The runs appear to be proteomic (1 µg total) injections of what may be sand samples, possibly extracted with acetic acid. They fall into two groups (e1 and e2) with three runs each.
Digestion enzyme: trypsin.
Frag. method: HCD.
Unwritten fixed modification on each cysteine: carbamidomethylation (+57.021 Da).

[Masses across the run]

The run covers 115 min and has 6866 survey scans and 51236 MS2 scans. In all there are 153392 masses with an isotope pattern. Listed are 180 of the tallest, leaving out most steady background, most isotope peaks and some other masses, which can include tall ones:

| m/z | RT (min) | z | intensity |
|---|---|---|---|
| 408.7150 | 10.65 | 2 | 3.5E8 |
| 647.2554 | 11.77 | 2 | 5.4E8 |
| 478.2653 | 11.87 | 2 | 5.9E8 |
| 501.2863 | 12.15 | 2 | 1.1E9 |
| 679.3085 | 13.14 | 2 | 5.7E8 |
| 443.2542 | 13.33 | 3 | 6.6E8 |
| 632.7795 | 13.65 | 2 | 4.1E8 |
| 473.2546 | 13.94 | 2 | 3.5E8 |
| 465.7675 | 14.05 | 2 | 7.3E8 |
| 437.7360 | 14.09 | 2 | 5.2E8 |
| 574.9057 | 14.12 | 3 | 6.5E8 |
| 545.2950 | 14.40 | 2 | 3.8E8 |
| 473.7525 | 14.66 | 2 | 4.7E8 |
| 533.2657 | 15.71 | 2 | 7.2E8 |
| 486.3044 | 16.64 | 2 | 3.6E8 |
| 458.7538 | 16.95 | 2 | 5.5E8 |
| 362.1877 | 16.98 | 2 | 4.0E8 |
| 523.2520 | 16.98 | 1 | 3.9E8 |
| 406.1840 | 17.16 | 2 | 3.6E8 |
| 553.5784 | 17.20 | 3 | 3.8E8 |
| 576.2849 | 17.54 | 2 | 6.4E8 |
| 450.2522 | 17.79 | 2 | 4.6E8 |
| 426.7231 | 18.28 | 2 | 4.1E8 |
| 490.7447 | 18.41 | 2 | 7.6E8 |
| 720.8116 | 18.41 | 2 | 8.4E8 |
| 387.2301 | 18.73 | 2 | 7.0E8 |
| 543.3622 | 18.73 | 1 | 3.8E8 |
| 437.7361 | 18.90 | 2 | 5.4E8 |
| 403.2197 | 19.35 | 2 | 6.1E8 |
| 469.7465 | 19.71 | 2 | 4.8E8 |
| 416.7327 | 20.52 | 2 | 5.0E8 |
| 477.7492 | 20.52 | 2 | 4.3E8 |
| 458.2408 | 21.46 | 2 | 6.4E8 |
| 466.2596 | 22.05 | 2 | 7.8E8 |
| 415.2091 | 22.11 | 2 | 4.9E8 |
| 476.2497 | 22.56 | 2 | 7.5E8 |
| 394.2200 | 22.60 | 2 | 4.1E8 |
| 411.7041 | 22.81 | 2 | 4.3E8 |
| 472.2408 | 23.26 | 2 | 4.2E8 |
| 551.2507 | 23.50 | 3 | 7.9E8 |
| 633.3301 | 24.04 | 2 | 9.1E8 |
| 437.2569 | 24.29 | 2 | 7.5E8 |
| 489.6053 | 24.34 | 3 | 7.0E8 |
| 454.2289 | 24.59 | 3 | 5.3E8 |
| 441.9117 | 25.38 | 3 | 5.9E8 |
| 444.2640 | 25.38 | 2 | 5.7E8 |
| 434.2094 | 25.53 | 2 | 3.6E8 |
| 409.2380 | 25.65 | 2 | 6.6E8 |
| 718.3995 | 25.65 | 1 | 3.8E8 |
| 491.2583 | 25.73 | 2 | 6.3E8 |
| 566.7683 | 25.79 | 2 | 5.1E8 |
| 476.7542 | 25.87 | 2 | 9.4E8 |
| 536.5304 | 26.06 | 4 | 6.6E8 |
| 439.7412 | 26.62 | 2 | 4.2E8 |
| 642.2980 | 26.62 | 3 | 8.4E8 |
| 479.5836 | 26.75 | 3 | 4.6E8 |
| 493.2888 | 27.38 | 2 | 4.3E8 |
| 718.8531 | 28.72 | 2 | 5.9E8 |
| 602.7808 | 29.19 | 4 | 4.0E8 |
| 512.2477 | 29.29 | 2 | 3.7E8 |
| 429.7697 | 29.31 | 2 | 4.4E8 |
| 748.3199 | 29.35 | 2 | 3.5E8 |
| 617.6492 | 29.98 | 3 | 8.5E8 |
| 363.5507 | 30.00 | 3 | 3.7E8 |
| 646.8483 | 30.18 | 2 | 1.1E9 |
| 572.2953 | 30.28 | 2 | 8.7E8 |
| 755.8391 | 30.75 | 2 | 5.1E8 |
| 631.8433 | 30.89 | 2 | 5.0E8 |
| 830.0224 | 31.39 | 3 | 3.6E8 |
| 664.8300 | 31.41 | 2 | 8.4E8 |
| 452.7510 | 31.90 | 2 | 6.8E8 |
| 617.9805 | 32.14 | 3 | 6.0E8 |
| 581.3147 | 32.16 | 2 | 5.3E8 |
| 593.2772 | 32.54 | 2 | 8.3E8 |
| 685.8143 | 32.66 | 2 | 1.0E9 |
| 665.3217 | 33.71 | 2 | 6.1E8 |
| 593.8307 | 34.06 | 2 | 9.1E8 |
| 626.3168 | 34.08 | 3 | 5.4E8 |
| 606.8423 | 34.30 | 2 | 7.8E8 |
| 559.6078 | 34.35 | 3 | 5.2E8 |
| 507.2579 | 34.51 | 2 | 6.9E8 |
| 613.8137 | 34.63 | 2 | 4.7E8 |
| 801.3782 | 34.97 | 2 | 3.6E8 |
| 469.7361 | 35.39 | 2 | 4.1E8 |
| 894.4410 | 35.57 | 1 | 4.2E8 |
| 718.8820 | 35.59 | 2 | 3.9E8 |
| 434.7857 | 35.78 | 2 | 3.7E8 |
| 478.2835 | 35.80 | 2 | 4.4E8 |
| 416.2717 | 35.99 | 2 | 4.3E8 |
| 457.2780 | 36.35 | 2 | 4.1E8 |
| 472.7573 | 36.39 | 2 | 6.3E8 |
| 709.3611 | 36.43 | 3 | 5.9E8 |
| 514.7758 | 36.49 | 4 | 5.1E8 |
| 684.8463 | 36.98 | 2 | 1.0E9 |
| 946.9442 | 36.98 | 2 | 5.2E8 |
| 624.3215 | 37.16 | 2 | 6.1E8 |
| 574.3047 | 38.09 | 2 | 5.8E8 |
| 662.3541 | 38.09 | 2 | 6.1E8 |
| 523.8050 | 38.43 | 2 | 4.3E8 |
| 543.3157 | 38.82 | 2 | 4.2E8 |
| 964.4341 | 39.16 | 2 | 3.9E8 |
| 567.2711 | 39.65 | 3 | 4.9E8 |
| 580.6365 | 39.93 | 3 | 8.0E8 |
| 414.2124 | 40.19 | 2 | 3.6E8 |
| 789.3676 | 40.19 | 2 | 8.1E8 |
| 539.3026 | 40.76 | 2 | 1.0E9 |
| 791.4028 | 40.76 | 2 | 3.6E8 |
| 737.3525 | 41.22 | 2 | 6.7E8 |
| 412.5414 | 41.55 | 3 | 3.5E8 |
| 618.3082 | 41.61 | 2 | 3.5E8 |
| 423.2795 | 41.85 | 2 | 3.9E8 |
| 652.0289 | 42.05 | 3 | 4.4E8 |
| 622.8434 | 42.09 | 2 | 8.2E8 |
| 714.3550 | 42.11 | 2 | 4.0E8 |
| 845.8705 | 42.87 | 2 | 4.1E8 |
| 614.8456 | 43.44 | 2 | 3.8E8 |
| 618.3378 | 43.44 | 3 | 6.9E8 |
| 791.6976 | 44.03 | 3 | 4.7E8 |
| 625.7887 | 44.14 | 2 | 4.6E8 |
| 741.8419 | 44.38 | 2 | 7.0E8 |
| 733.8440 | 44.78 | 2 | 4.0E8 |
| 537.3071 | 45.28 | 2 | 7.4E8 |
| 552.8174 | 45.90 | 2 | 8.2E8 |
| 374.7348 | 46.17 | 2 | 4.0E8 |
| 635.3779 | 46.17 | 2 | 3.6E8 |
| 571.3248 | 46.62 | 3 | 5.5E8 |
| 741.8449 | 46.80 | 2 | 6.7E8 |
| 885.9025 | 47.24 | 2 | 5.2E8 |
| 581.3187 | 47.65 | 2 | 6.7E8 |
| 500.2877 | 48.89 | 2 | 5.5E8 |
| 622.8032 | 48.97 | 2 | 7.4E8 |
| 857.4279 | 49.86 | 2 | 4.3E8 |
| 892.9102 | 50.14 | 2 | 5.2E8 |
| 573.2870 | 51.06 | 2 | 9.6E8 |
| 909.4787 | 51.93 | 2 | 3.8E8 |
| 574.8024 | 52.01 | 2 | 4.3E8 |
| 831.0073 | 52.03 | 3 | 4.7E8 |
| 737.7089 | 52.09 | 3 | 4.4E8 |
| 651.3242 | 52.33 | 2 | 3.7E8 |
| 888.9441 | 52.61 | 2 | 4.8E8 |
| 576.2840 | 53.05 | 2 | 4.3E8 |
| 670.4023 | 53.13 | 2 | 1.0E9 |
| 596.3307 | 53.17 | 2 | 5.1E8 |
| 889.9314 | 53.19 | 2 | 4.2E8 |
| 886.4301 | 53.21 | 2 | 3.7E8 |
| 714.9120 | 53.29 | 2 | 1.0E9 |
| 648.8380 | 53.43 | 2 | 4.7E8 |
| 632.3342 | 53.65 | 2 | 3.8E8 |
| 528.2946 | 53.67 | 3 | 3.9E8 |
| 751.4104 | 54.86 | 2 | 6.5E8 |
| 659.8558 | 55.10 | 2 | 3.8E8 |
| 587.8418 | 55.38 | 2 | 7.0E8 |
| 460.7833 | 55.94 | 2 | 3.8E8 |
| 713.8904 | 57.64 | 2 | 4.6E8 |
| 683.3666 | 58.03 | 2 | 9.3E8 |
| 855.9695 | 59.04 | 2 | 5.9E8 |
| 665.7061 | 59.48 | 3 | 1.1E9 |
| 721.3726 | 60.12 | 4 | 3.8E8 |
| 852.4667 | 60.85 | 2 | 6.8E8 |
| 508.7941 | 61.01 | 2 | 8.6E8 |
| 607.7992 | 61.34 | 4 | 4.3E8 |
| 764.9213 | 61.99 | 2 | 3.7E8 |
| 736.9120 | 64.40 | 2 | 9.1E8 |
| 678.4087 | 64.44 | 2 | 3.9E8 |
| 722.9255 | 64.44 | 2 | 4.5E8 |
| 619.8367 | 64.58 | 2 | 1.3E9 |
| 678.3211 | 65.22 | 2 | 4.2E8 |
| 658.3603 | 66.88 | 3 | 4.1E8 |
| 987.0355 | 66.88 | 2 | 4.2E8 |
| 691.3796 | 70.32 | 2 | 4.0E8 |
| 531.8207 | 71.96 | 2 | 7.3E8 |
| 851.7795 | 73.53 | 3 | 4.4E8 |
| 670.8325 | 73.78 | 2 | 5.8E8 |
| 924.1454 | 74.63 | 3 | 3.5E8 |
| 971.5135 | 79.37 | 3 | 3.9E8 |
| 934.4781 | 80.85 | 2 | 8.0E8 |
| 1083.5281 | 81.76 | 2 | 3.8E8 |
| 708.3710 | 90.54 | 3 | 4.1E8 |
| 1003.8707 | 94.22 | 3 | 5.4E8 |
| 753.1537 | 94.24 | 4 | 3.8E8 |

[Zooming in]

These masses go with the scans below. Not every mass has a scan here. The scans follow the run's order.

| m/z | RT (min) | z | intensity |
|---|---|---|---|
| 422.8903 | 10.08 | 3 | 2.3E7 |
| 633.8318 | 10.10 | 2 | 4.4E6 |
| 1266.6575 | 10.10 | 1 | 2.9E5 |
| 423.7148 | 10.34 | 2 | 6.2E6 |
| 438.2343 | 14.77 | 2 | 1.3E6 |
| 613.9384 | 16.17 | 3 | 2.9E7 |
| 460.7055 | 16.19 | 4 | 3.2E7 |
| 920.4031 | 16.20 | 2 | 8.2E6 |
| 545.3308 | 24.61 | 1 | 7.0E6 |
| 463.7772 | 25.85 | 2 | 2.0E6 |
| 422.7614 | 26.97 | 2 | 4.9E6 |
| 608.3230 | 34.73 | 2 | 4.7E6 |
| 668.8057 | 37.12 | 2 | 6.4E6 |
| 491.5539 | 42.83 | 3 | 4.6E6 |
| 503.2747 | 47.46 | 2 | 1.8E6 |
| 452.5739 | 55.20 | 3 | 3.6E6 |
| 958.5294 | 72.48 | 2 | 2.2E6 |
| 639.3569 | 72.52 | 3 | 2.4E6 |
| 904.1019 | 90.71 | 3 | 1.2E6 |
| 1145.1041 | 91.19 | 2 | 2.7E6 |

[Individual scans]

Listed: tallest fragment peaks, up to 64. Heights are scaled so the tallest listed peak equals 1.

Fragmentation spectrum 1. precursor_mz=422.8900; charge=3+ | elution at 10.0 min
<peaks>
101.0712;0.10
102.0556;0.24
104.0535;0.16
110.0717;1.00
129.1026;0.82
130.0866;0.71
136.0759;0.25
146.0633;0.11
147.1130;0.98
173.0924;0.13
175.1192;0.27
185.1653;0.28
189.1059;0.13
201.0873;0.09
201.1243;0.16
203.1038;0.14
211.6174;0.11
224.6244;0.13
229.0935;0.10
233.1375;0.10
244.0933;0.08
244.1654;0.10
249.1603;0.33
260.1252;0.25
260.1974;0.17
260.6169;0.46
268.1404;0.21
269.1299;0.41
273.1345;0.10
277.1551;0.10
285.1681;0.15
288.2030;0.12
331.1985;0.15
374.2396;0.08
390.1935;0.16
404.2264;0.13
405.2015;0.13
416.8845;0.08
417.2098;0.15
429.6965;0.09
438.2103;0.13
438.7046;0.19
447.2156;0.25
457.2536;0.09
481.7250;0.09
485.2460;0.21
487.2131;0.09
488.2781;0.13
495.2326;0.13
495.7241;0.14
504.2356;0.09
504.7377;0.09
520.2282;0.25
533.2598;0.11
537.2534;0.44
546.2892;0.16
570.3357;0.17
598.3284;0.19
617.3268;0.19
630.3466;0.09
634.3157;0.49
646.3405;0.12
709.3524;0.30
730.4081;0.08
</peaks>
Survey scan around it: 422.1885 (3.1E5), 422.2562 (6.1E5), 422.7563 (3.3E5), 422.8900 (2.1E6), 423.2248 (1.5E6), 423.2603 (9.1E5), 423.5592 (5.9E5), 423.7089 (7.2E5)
Labelled peaks: 101.0712 is a_1; 102.0556 is imm(E); 110.0717 is imm(H); 129.1026 is y_1-H2O; 130.0866 is y_1-NH3; 147.1130 is y_1; 203.1038 is b_3-NH3 2+; 211.6174 is b_3 2+; 229.0935 is int(NN); 244.0933 is int(EN); 260.1252 is b_4-H2O 2+; 260.1974 is y_2; 260.6169 is b_4-NH3 2+; 268.1404 is b_2-NH3; 269.1299 is b_4 2+; 285.1681 is b_2; 374.2396 is y_3; 390.1935 is b_6 2+; 405.2015 is b_3-NH3; 416.8845 is parent-H2O 3+; 417.2098 is parent-NH3 3+; 438.2103 is b_7-H2O 2+; 438.7046 is b_7-NH3 2+; 447.2156 is b_7 2+; 488.2781 is y_4; 495.2326 is b_8-H2O 2+; 495.7241 is b_8-NH3 2+; 504.2356 is b_8 2+; 504.7377 is b_8 2+ M+1; 520.2282 is b_4-NH3; 537.2534 is b_4; 617.3268 is y_5; 730.4081 is y_6
Best hit: QRHDLENNLK (firm, 99%)

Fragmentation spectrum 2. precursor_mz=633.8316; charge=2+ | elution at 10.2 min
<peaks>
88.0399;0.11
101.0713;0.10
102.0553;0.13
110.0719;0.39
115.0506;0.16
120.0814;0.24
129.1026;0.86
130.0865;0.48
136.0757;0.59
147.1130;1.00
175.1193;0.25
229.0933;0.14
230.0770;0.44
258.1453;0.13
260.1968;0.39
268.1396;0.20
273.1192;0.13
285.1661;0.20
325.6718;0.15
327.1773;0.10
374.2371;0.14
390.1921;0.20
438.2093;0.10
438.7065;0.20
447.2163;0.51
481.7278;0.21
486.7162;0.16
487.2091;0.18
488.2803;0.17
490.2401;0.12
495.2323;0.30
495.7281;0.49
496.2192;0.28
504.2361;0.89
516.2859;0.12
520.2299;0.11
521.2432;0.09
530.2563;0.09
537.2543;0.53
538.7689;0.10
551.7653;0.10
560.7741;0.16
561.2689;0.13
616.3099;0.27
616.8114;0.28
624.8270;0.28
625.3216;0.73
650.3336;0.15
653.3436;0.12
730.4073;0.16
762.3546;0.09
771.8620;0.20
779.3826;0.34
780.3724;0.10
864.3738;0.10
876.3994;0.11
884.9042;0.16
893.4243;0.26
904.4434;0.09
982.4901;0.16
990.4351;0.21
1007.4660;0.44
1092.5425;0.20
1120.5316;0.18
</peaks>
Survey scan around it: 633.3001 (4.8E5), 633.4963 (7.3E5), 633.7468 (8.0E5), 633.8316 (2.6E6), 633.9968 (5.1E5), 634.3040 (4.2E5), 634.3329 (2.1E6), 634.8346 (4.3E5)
Same neutral mass as scan 1, at another charge and at about the same time. Shared peaks include scan 1's b_6 2+, b_7 2+, b_8 2+, y_1, y_2, y_3, y_4 and y_6.
Labelled peaks: 88.0399 is imm(D); 101.0713 is a_1; 102.0553 is imm(E); 110.0719 is imm(H); 129.1026 is y_1-H2O; 130.0865 is y_1-NH3; 147.1130 is y_1; 229.0933 is int(NN); 260.1968 is y_2; 268.1396 is b_2-NH3; 285.1661 is b_2; 325.6718 is b_5 2+; 374.2371 is y_3; 390.1921 is b_6 2+; 438.2093 is b_7-H2O 2+; 438.7065 is b_7-NH3 2+; 447.2163 is b_7 2+; 488.2803 is y_4; 495.2323 is b_8-H2O 2+; 495.7281 is b_8-NH3 2+; 504.2361 is b_8 2+; 520.2299 is b_4-NH3; 537.2543 is b_4; 551.7653 is b_9-H2O 2+; 560.7741 is b_9 2+; 624.8270 is parent-H2O 2+; 625.3216 is parent-NH3 2+; 650.3336 is b_5; 730.4073 is y_6; 762.3546 is b_6-NH3; 779.3826 is b_6; 876.3994 is b_7-NH3; 893.4243 is b_7; 982.4901 is y_8; 990.4351 is b_8-NH3; 1007.4660 is b_8; 1120.5316 is b_9
Best hit: QRHDLENNLK (firm, 99%)

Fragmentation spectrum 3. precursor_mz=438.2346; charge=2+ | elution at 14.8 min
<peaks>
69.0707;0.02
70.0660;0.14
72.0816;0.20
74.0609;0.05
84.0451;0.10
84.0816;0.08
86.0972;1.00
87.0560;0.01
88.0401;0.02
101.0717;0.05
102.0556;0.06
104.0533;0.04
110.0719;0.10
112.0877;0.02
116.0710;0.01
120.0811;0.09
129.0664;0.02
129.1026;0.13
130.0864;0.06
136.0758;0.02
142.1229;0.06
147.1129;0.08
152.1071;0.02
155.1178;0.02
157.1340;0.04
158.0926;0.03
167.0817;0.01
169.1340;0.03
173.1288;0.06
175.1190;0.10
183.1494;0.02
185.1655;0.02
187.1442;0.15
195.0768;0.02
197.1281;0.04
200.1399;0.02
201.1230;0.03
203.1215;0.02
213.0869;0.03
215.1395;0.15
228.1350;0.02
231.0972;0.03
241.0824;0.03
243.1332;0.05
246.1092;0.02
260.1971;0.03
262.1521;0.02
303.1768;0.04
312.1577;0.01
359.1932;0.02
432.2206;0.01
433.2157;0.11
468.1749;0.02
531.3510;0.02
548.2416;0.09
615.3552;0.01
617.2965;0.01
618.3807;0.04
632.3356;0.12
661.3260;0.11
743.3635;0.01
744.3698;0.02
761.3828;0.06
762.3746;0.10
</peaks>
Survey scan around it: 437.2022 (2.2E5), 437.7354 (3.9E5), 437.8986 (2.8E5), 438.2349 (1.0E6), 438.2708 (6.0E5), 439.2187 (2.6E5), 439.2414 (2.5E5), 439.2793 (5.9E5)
Labelled peaks: 74.0609 is imm(T); 86.0972 is imm(L/I); 87.0560 is imm(N); 88.0401 is imm(D); 112.0877 is imm(R-NH3); 158.0926 is y_1-NH3; 175.1190 is y_1; 187.1442 is a_2; 197.1281 is b_2-H2O; 215.1395 is b_2; 262.1521 is y_2; 433.2157 is y_4; 548.2416 is y_5; 661.3260 is y_6; 744.3698 is y_7-H2O; 762.3746 is y_7
Best hit: LTLDNGSR (firm, 99%)

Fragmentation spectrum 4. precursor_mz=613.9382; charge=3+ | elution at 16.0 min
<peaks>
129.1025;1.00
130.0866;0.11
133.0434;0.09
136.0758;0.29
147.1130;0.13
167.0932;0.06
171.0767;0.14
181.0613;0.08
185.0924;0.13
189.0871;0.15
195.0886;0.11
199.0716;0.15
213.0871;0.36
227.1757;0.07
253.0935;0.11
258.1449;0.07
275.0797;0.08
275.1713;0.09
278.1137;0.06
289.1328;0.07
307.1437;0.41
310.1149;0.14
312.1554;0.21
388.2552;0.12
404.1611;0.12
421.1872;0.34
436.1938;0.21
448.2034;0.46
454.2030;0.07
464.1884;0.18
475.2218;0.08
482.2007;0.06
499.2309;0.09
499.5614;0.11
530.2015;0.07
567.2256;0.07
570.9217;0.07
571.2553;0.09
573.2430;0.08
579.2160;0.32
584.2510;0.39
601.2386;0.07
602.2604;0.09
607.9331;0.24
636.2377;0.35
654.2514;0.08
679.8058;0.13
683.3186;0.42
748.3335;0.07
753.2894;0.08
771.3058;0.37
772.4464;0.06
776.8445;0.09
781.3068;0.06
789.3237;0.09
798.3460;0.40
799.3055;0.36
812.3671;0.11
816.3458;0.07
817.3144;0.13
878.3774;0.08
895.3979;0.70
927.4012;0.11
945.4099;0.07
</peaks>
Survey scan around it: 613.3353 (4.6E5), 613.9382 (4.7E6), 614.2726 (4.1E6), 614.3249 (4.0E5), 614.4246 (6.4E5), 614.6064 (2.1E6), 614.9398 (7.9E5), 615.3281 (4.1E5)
Labelled peaks: 129.1025 is y_1-H2O; 130.0866 is y_1-NH3; 133.0434 is imm(C(cam)); 136.0758 is imm(Y); 147.1130 is y_1; 167.0932 is int(GH-CO); 185.0924 is int(PD-CO); 189.0871 is a_2; 195.0886 is int(GH); 199.0716 is b_2-H2O; 213.0871 is int(PD); 253.0935 is int(HD); 275.0797 is int(NC); 278.1137 is int(YN); 289.1328 is y_2-H2O; 307.1437 is y_2; 310.1149 is int(GHD); 312.1554 is int(PDV); 404.1611 is y_3-NH3; 421.1872 is y_3; 448.2034 is y_7 2+; 454.2030 is a_5; 464.1884 is b_5-H2O; 475.2218 is int(PDVY); 482.2007 is b_5; 567.2256 is y_4-NH3; 570.9217 is y_15 3+; 571.2553 is y_15 3+ M+1; 579.2160 is b_6-H2O; 584.2510 is y_4; 607.9331 is parent-H2O 3+; 636.2377 is b_7-H2O; 654.2514 is b_7; 679.8058 is y_11 2+; 683.3186 is y_5; 748.3335 is y_12 2+; 776.8445 is y_13 2+; 798.3460 is y_6; 799.3055 is b_8-H2O; 812.3671 is y_14 2+; 817.3144 is b_8; 878.3774 is y_7-NH3; 895.3979 is y_7; 927.4012 is b_9-H2O; 945.4099 is b_9
Best hit: ESAGHDGYKPDVYNCK (firm, 99%)

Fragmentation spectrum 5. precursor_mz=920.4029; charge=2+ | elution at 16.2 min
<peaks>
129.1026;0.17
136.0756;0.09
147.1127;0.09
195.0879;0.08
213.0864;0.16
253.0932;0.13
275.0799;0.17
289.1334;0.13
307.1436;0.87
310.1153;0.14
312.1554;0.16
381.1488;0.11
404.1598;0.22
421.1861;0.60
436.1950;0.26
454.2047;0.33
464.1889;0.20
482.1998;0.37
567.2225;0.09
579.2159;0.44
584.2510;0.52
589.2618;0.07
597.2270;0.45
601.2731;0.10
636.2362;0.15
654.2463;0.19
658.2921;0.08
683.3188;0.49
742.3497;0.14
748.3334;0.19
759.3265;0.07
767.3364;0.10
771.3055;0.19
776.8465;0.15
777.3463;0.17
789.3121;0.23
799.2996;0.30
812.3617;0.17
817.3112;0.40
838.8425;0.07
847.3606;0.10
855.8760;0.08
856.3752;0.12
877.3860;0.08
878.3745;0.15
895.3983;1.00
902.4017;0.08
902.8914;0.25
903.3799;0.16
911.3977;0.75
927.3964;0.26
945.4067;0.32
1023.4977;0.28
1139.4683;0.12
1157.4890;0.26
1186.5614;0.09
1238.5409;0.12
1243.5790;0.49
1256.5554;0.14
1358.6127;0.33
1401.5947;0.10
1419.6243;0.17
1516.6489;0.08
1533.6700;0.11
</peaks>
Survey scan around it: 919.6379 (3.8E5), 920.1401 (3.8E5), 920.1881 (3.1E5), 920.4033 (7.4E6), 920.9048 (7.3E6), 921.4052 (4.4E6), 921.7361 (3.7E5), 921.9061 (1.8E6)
Same neutral mass as scan 4, at another charge and at about the same time. The peaks in common include scan 4's y_2, y_3, y_4, y_5, y_7, y_12 2+, y_13 2+ and y_14 2+.
Labelled peaks: 129.1026 is y_1-H2O; 136.0756 is imm(Y); 147.1127 is y_1; 195.0879 is int(GH); 213.0864 is int(PD); 253.0932 is int(HD); 275.0799 is int(NC); 289.1334 is y_2-H2O; 307.1436 is y_2; 310.1153 is int(GHD); 312.1554 is int(PDV); 381.1488 is int(AGHD); 404.1598 is y_3-NH3; 421.1861 is y_3; 454.2047 is a_5; 464.1889 is b_5-H2O; 482.1998 is b_5; 567.2225 is y_4-NH3; 579.2159 is b_6-H2O; 584.2510 is y_4; 589.2618 is int(PDVYN); 597.2270 is b_6; 636.2362 is b_7-H2O; 654.2463 is b_7; 683.3188 is y_5; 748.3334 is y_12 2+; 767.3364 is b_14 2+; 776.8465 is y_13 2+; 777.3463 is y_13 2+ M+1; 789.3121 is a_8; 799.2996 is b_8-H2O; 812.3617 is y_14 2+; 817.3112 is b_8; 838.8425 is b_15-NH3 2+; 855.8760 is y_15 2+; 856.3752 is y_15 2+ M+1; 877.3860 is y_7-H2O; 878.3745 is y_7-NH3; 895.3983 is y_7; 911.3977 is parent-H2O 2+; 927.3964 is b_9-H2O; 945.4067 is b_9; 1023.4977 is y_8; 1139.4683 is b_11-H2O; 1157.4890 is b_11; 1186.5614 is y_9; 1238.5409 is b_12-H2O; 1243.5790 is y_10; 1256.5554 is b_12; 1358.6127 is y_11; 1401.5947 is b_13-H2O; 1419.6243 is b_13; 1516.6489 is b_14-NH3; 1533.6700 is b_14
Best hit: ESAGHDGYKPDVYNCK (firm, 99%)

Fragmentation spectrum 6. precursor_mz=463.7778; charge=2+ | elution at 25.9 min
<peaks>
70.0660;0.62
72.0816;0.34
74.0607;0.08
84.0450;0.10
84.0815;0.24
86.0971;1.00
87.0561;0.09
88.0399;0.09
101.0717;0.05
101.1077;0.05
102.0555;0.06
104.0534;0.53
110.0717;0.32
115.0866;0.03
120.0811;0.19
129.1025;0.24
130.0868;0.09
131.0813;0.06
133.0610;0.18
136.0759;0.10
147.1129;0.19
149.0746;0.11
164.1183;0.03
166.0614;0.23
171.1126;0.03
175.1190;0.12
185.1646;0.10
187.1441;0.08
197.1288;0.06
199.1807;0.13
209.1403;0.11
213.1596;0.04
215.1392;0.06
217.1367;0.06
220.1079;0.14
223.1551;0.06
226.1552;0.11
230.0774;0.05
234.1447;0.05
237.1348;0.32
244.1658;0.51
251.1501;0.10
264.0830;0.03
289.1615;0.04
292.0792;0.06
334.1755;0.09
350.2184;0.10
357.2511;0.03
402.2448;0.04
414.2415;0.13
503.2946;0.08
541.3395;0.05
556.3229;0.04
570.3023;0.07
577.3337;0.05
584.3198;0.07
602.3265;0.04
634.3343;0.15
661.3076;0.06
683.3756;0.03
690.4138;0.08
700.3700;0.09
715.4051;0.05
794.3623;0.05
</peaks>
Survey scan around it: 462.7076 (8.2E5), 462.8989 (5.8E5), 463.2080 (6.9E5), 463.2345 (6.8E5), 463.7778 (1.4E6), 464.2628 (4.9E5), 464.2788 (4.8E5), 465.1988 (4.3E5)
Labelled peaks: 70.0660 is imm(P); 72.0816 is imm(V); 84.0815 is imm(K-NH3); 86.0971 is imm(L/I); 101.1077 is imm(K); 110.0717 is imm(H); 129.1025 is y_1-H2O; 130.0868 is y_1-NH3; 136.0759 is imm(Y); 147.1129 is y_1; 171.1126 is int(GI); 209.1403 is a_2; 223.1551 is int(HL-CO); 226.1552 is y_2-H2O; 237.1348 is b_2; 244.1658 is y_2; 251.1501 is int(HL); 334.1755 is int(LYG); 350.2184 is b_3; 357.2511 is y_3; 414.2415 is y_7 2+; 570.3023 is b_5; 577.3337 is y_5; 690.4138 is y_6
Best hit: VHLYGIPK (firm, 99%)

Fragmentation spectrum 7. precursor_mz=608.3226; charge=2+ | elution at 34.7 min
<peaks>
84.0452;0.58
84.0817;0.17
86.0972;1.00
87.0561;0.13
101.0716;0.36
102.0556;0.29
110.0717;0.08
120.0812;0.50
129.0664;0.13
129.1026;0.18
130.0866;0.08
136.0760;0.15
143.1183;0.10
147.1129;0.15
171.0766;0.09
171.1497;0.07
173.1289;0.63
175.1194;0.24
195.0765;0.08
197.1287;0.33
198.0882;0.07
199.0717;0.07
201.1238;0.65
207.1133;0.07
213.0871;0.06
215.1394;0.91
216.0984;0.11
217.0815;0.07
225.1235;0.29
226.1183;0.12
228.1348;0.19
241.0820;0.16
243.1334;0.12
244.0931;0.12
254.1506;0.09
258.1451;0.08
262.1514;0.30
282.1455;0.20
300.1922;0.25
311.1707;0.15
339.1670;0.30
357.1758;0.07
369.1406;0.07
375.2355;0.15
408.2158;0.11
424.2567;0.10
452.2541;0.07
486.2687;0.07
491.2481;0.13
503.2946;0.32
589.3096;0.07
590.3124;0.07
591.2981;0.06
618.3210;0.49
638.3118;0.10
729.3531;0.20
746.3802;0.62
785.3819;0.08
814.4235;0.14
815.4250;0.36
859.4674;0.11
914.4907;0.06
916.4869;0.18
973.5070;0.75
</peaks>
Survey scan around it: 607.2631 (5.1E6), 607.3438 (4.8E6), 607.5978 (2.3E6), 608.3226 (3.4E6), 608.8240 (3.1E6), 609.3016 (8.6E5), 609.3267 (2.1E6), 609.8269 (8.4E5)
Labelled peaks: 84.0452 is imm(E-H2O); 86.0972 is imm(L/I); 101.0716 is imm(Q); 102.0556 is a_1; 173.1289 is int(LS-CO); 175.1194 is y_1; 201.1238 is int(LS); 215.1394 is a_2; 216.0984 is int(QD-CO); 225.1235 is b_2-H2O; 228.1348 is int(LGG); 243.1334 is b_2; 244.0931 is int(QD); 262.1514 is y_2; 282.1455 is b_3-H2O; 339.1670 is b_4-H2O; 357.1758 is b_4; 375.2355 is y_3; 452.2541 is b_5-H2O; 486.2687 is y_4-NH3; 503.2946 is y_4; 618.3210 is y_5; 729.3531 is y_6-NH3; 746.3802 is y_6; 859.4674 is y_7; 916.4869 is y_8; 973.5070 is y_9
Best hit: ELGGLQDQLSR (firm, 99%)

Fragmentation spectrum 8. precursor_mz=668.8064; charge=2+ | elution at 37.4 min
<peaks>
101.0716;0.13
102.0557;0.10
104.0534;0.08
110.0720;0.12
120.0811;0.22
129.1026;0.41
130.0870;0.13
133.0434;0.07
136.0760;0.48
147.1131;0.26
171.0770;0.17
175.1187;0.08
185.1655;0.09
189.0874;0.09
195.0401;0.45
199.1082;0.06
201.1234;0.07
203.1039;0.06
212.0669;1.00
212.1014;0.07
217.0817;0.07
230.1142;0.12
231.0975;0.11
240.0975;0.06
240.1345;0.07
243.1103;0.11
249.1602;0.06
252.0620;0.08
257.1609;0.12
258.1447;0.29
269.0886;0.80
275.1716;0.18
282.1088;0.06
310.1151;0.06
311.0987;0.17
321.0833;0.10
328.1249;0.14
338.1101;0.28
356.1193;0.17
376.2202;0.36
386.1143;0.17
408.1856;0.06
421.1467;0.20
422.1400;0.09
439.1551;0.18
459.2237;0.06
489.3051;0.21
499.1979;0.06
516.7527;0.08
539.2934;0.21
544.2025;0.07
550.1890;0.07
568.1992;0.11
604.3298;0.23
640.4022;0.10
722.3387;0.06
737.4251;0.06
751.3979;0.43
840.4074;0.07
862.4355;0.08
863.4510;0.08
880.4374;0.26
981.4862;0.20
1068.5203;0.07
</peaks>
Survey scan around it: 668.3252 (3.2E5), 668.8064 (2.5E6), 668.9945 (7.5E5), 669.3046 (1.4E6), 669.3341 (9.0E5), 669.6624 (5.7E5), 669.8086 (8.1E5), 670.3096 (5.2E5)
Labelled peaks: 101.0716 is imm(Q); 102.0557 is imm(E); 120.0811 is imm(F); 129.1026 is y_1-H2O; 130.0870 is y_1-NH3; 147.1131 is y_1; 171.0770 is int(ST-H2O); 189.0874 is int(ST); 195.0401 is b_2-NH3; 203.1039 is int(TE-CO); 212.0669 is b_2; 212.1014 is int(TQ-H2O); 230.1142 is int(TQ); 231.0975 is int(TE); 252.0620 is b_3-NH3; 257.1609 is y_2-H2O; 258.1447 is y_2-NH3; 269.0886 is b_3; 275.1716 is y_2; 328.1249 is a_4; 338.1101 is b_4-H2O; 356.1193 is b_4; 376.2202 is y_3; 439.1551 is b_5-H2O; 489.3051 is y_4; 568.1992 is b_6-H2O; 604.3298 is y_5; 751.3979 is y_6; 862.4355 is y_7-H2O; 880.4374 is y_7; 981.4862 is y_8; 1068.5203 is y_9
Best hit: NN[-17.0265]GSTEFDLTQK (speculative, 35%) or N[-17.0265]NGSTEFDLTQK (speculative, 35%)

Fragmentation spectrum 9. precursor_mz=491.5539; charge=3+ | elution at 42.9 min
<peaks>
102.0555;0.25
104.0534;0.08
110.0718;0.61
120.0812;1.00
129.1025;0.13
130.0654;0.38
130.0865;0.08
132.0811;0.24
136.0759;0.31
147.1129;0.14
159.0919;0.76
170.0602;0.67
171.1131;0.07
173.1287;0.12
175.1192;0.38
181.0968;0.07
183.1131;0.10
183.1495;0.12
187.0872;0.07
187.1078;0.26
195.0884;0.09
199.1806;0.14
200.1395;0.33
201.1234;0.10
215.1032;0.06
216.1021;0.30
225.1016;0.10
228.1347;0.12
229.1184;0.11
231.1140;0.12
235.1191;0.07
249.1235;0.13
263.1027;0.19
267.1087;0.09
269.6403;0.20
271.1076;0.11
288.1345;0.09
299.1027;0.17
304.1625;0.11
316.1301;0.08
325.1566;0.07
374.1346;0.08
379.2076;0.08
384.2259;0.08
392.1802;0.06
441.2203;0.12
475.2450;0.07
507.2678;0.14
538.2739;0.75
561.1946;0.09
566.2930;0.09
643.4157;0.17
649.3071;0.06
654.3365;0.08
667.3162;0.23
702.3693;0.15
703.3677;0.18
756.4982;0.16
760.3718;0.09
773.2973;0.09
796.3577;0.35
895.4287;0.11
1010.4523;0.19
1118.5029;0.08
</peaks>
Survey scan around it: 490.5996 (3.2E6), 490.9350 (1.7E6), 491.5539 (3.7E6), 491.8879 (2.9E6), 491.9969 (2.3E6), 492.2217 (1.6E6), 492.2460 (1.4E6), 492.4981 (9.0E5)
Labelled peaks: 102.0555 is imm(E); 110.0718 is imm(H); 120.0812 is imm(F); 159.0919 is imm(W); 175.1192 is y_1; 187.1078 is int(DV-CO); 201.1234 is int(VE-CO); 215.1032 is int(DV); 229.1184 is int(VE); 235.1191 is int(PH); 263.1027 is int(FD); 267.1087 is int(HE); 269.6403 is y_4 2+; 288.1345 is a_2; 304.1625 is y_2; 316.1301 is b_2; 325.1566 is y_5-H2O 2+; 441.2203 is y_3; 538.2739 is y_4; 649.3071 is y_5-H2O; 667.3162 is y_5; 796.3577 is y_6; 895.4287 is y_7; 1010.4523 is y_8
Best hit: WEFDVEEPHER (firm, 99%)
Probable co-eluting peptide: HGIAQFINLYHR (3+), giving 195.0884 is b_2; 379.2076 is b_4; 475.2450 is y_3; 507.2678 is b_5; 654.3365 is b_6; 702.3693 is y_5

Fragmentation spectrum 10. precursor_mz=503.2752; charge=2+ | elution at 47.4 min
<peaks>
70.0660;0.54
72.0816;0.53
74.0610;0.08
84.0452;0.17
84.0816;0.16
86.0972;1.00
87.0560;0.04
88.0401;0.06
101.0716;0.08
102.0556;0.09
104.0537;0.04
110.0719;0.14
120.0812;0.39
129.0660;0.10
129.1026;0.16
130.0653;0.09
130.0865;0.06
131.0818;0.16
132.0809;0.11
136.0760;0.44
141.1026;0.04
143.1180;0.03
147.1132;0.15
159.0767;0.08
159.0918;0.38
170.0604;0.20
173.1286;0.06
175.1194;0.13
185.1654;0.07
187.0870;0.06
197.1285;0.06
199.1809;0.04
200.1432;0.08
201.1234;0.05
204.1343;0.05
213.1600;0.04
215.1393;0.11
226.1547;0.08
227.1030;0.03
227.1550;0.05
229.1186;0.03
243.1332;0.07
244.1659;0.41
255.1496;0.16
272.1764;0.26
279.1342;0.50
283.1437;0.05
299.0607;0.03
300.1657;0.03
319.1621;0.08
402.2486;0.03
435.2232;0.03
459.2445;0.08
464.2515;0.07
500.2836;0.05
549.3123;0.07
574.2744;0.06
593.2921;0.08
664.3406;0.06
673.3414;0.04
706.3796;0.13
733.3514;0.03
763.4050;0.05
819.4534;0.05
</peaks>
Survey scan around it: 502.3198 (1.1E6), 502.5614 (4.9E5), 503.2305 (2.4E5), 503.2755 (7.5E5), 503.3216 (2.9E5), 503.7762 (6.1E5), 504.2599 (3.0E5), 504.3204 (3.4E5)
Labelled peaks: 70.0660 is imm(P); 84.0452 is imm(E-H2O); 84.0816 is imm(K-NH3); 86.0972 is imm(L/I); 102.0556 is imm(E); 129.1026 is y_1-H2O; 130.0865 is y_1-NH3; 136.0760 is imm(Y); 147.1132 is y_1; 159.0918 is imm(W); 215.1393 is int(IE-CO); 226.1547 is y_2-H2O; 243.1332 is int(IE); 244.1659 is y_2; 272.1764 is a_2; 300.1657 is b_2; 464.2515 is y_4; 593.2921 is y_5; 706.3796 is y_6; 819.4534 is y_7
Best hit: WLIEGYPK (firm, 99%)

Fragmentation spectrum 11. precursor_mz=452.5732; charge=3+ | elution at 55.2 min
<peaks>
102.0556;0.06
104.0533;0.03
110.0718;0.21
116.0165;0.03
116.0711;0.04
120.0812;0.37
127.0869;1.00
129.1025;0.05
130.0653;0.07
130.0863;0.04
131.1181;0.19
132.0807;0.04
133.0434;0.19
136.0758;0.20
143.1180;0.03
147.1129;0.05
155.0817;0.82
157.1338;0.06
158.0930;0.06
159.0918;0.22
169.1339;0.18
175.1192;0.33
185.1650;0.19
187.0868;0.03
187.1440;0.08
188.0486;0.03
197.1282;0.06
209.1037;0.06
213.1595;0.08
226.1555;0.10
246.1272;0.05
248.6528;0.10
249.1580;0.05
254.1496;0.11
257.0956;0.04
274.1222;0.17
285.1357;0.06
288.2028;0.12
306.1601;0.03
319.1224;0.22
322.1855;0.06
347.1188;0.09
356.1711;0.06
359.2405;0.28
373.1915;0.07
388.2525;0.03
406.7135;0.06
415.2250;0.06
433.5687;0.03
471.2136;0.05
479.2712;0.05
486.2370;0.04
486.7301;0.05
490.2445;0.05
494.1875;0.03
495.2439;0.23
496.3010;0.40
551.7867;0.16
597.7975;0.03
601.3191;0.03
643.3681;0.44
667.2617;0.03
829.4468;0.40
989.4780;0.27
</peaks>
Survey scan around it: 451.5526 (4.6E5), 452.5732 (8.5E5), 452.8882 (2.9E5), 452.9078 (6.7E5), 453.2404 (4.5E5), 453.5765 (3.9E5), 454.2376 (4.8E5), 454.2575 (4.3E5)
Labelled peaks: 110.0718 is imm(H); 120.0812 is imm(F); 127.0869 is a_2; 133.0434 is imm(C(cam)); 155.0817 is b_2; 158.0930 is y_1-NH3; 159.0918 is imm(W); 169.1339 is int(PV-CO); 175.1192 is y_1; 185.1650 is int(VL-CO); 197.1282 is int(PV); 209.1037 is int(HA); 213.1595 is int(VL); 226.1555 is a_3; 246.1272 is int(LC-CO); 248.6528 is y_4 2+; 254.1496 is b_3; 274.1222 is int(LC); 285.1357 is int(FH); 288.2028 is y_2; 319.1224 is int(CW-CO); 322.1855 is y_5 2+; 347.1188 is int(CW); 356.1711 is int(FHA); 359.2405 is y_3; 373.1915 is int(VLC); 406.7135 is y_6-NH3 2+; 415.2250 is y_6 2+; 433.5687 is y_10 3+; 471.2136 is int(WFH); 479.2712 is y_4-NH3; 486.7301 is y_7-NH3 2+; 494.1875 is int(CWF); 495.2439 is y_7 2+; 496.3010 is y_4; 551.7867 is y_8 2+; 601.3191 is y_9 2+; 643.3681 is y_5; 829.4468 is y_6; 989.4780 is y_7
Best hit: GPVLCWFHAIR (firm, 99%)

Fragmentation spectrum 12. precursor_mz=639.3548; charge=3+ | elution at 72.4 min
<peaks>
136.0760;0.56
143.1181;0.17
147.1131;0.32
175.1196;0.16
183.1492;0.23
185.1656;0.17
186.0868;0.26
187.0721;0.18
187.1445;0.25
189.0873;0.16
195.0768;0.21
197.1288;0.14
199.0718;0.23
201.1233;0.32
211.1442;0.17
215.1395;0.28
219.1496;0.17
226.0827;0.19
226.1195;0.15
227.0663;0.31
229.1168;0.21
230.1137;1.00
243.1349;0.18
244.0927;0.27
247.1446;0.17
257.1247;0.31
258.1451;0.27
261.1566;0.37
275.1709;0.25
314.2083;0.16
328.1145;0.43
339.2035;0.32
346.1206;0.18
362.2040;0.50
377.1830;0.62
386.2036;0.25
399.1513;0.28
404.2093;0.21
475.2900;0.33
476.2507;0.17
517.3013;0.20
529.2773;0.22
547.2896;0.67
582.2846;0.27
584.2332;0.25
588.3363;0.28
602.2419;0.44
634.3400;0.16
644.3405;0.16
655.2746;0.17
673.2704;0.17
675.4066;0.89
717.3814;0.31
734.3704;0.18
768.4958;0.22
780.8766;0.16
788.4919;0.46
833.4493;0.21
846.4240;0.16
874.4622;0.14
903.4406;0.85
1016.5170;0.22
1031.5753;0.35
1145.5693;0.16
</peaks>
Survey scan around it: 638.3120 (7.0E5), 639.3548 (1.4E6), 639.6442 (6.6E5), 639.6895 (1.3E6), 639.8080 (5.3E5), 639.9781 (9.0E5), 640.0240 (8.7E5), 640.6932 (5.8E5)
Labelled peaks: 147.1131 is y_1; 230.1137 is b_2; 261.1566 is y_2; 314.2083 is int(ISL); 339.2035 is int(PLQ); 362.2040 is y_3; 377.1830 is b_3; 475.2900 is y_4; 476.2507 is b_4; 529.2773 is b_5-H2O; 547.2896 is b_5; 644.3405 is b_6; 675.4066 is y_6; 788.4919 is y_7; 1031.5753 is y_9
Best hit: TQFVAPLQNEISLLTNK (firm, 99%)

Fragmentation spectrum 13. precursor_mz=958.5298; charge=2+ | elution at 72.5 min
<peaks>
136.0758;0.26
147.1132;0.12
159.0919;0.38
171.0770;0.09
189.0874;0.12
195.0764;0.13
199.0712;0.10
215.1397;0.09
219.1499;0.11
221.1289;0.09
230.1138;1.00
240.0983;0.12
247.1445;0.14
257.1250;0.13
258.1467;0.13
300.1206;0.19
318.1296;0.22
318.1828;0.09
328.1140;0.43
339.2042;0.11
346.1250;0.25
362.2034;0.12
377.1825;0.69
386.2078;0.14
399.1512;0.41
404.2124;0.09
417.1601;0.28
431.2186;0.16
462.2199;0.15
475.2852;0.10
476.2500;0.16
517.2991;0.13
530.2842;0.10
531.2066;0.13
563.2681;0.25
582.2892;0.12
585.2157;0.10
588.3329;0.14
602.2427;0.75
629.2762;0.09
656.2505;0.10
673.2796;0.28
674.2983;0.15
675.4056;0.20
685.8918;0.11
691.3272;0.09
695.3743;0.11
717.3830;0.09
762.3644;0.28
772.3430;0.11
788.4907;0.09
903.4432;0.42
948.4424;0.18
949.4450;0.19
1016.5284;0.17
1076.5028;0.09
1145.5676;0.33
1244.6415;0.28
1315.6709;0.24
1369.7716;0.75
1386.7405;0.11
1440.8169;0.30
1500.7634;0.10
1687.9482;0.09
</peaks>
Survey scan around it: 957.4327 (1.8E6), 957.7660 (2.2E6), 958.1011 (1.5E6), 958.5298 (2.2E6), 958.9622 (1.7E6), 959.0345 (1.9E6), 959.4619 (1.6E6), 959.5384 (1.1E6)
Same neutral mass as scan 12, in a different charge state and at about the same time. Recurring here: scan 12's b_2, b_3, b_4, y_1, y_3, y_4, y_6 and y_7.
Labelled peaks: 147.1132 is y_1; 230.1138 is b_2; 318.1828 is int(FVA); 339.2042 is int(PLQ); 362.2034 is y_3; 377.1825 is b_3; 475.2852 is y_4; 476.2500 is b_4; 582.2892 is int(PLQNE); 675.4056 is y_6; 695.3743 is int(PLQNEI); 788.4907 is y_7; 1369.7716 is y_12; 1440.8169 is y_13
Best hit: TQFVAPLQNEISLLTNK (firm, 99%)
Probable co-eluting peptide: TSELVYNQESEWAEQQWAQTGEEK (3+), giving 189.0874 is b_2; 318.1296 is b_3; 462.2199 is y_4; 530.2842 is b_5; 563.2681 is y_5; 691.3272 is y_6; 762.3644 is y_7; 948.4424 is y_8; 1076.5028 is y_9

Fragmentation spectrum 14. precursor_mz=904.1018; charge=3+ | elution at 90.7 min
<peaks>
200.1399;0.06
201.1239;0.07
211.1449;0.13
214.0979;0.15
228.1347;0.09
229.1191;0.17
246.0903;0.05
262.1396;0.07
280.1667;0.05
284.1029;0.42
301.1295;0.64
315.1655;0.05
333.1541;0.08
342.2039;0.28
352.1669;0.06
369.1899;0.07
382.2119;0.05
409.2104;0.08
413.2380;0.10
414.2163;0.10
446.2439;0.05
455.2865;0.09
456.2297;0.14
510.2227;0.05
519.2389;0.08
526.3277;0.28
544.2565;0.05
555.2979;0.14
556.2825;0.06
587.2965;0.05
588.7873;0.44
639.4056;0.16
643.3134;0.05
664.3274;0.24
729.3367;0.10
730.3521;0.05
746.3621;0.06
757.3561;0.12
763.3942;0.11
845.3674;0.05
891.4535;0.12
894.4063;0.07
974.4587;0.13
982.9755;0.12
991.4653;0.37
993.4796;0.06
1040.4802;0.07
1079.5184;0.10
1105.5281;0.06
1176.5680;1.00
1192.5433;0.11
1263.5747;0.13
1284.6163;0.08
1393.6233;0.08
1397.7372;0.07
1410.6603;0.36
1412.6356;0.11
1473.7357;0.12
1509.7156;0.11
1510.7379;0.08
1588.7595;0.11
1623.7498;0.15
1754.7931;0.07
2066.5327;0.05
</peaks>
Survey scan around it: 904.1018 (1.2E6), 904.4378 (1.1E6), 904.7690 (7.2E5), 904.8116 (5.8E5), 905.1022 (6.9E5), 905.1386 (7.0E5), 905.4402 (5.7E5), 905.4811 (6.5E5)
Labelled peaks: 200.1399 is int(NI-CO); 211.1449 is int(PL); 228.1347 is int(NI); 246.0903 is int(MN); 262.1396 is y_2; 284.1029 is b_2-NH3; 301.1295 is b_2; 333.1541 is int(FAN); 409.2104 is y_3; 414.2163 is b_3; 446.2439 is int(NIFA); 456.2297 is int(NPLM); 544.2565 is b_4-NH3; 555.2979 is int(PLMNV); 556.2825 is y_4; 643.3134 is y_5; 729.3367 is b_6-NH3; 746.3621 is b_6; 757.3561 is y_6; 894.4063 is y_7; 974.4587 is y_17-NH3 2+; 982.9755 is y_17 2+; 991.4653 is y_8; 1105.5281 is y_9; 1192.5433 is y_10; 1263.5747 is y_11; 1393.6233 is y_12-NH3; 1410.6603 is y_12; 1509.7156 is y_13; 1588.7595 is b_14-NH3; 1623.7498 is y_14; 1754.7931 is y_15
Best hit: WNIFANPLMNVFASNPHNSFFDK (firm, 99%)
Probable co-eluting peptide: DILIAILDTGVDPSLPGMQVTTTGER (3+), giving 229.1191 is b_2; 342.2039 is b_3; 455.2865 is b_4; 526.3277 is b_5; 639.4056 is b_6; 664.3274 is y_6; 763.3942 is y_7; 891.4535 is y_8; 1079.5184 is y_10; 1176.5680 is y_11; 1473.7357 is y_14

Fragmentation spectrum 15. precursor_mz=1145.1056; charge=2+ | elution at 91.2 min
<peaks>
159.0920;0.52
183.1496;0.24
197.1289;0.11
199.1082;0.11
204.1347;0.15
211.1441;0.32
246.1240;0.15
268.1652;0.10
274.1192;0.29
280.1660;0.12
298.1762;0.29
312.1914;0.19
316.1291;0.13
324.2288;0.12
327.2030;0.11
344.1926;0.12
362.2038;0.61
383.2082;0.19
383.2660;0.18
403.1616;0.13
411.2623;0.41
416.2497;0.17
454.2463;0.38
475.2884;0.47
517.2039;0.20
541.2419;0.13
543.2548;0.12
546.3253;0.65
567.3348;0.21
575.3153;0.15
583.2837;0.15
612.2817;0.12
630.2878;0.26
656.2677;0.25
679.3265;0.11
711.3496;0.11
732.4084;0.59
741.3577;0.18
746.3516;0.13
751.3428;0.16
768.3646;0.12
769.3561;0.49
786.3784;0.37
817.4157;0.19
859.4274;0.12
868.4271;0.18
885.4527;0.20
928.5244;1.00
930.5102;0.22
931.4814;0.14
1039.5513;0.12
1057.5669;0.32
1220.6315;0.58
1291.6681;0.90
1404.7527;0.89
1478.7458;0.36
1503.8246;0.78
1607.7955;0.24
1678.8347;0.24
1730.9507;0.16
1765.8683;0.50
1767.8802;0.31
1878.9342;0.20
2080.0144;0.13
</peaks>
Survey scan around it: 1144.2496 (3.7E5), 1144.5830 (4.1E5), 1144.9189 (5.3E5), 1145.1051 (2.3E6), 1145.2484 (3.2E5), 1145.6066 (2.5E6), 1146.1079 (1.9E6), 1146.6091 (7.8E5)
Labelled peaks: 159.0920 is imm(W); 197.1289 is int(PV); 204.1347 is y_2; 246.1240 is int(SW-CO); 274.1192 is int(SW); 316.1291 is int(WE); 327.2030 is int(NIV); 344.1926 is y_4-H2O; 362.2038 is y_4; 383.2082 is int(PVW); 403.1616 is int(SWE); 454.2463 is int(PVWA); 475.2884 is y_5; 517.2039 is int(SWEN); 541.2419 is b_5-H2O; 543.2548 is int(WENI); 546.3253 is y_6; 656.2677 is b_6-NH3; 732.4084 is y_7; 768.3646 is b_7-H2O; 769.3561 is b_7-NH3; 786.3784 is b_7; 868.4271 is b_8-NH3; 885.4527 is b_8; 928.5244 is y_9; 1039.5513 is y_10-H2O; 1057.5669 is y_10; 1220.6315 is y_11; 1291.6681 is y_12; 1404.7527 is y_13; 1503.8246 is y_14; 1730.9507 is y_16
Best hit: GVSWENIVIAYEPVWAIGTGK (firm, 99%)
Probable co-eluting peptide: IPTVISAEGQFSLELEGTELR (2+), giving 211.1441 is b_2; 312.1914 is b_3; 411.2623 is b_4; 575.3153 is y_5; 1478.7458 is y_13; 1607.7955 is y_14; 1678.8347 is y_15; 1765.8683 is y_16

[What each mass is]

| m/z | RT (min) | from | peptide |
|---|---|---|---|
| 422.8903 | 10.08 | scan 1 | QRHDLENNLK |
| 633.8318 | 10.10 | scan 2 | QRHDLENNLK |
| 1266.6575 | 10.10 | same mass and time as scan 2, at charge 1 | QRHDLENNLK |
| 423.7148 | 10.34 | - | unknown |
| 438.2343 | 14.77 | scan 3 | LTLDNGSR |
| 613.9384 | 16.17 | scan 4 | ESAGHDGYKPDVYNCK |
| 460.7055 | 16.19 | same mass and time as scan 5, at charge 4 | ESAGHDGYKPDVYNCK |
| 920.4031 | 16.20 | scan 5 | ESAGHDGYKPDVYNCK |
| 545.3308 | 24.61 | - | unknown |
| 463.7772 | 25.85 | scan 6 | VHLYGIPK |
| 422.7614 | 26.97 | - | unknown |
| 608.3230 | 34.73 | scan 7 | ELGGLQDQLSR |
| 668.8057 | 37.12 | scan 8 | NN[-17.0265]GSTEFDLTQK (only a guess) |
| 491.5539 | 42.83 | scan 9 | WEFDVEEPHER |
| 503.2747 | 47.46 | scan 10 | WLIEGYPK |
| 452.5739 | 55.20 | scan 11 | GPVLCWFHAIR |
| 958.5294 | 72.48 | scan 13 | TQFVAPLQNEISLLTNK |
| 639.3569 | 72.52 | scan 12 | TQFVAPLQNEISLLTNK |
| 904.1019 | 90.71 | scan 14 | WNIFANPLMNVFASNPHNSFFDK |
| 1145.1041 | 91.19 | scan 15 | GVSWENIVIAYEPVWAIGTGK |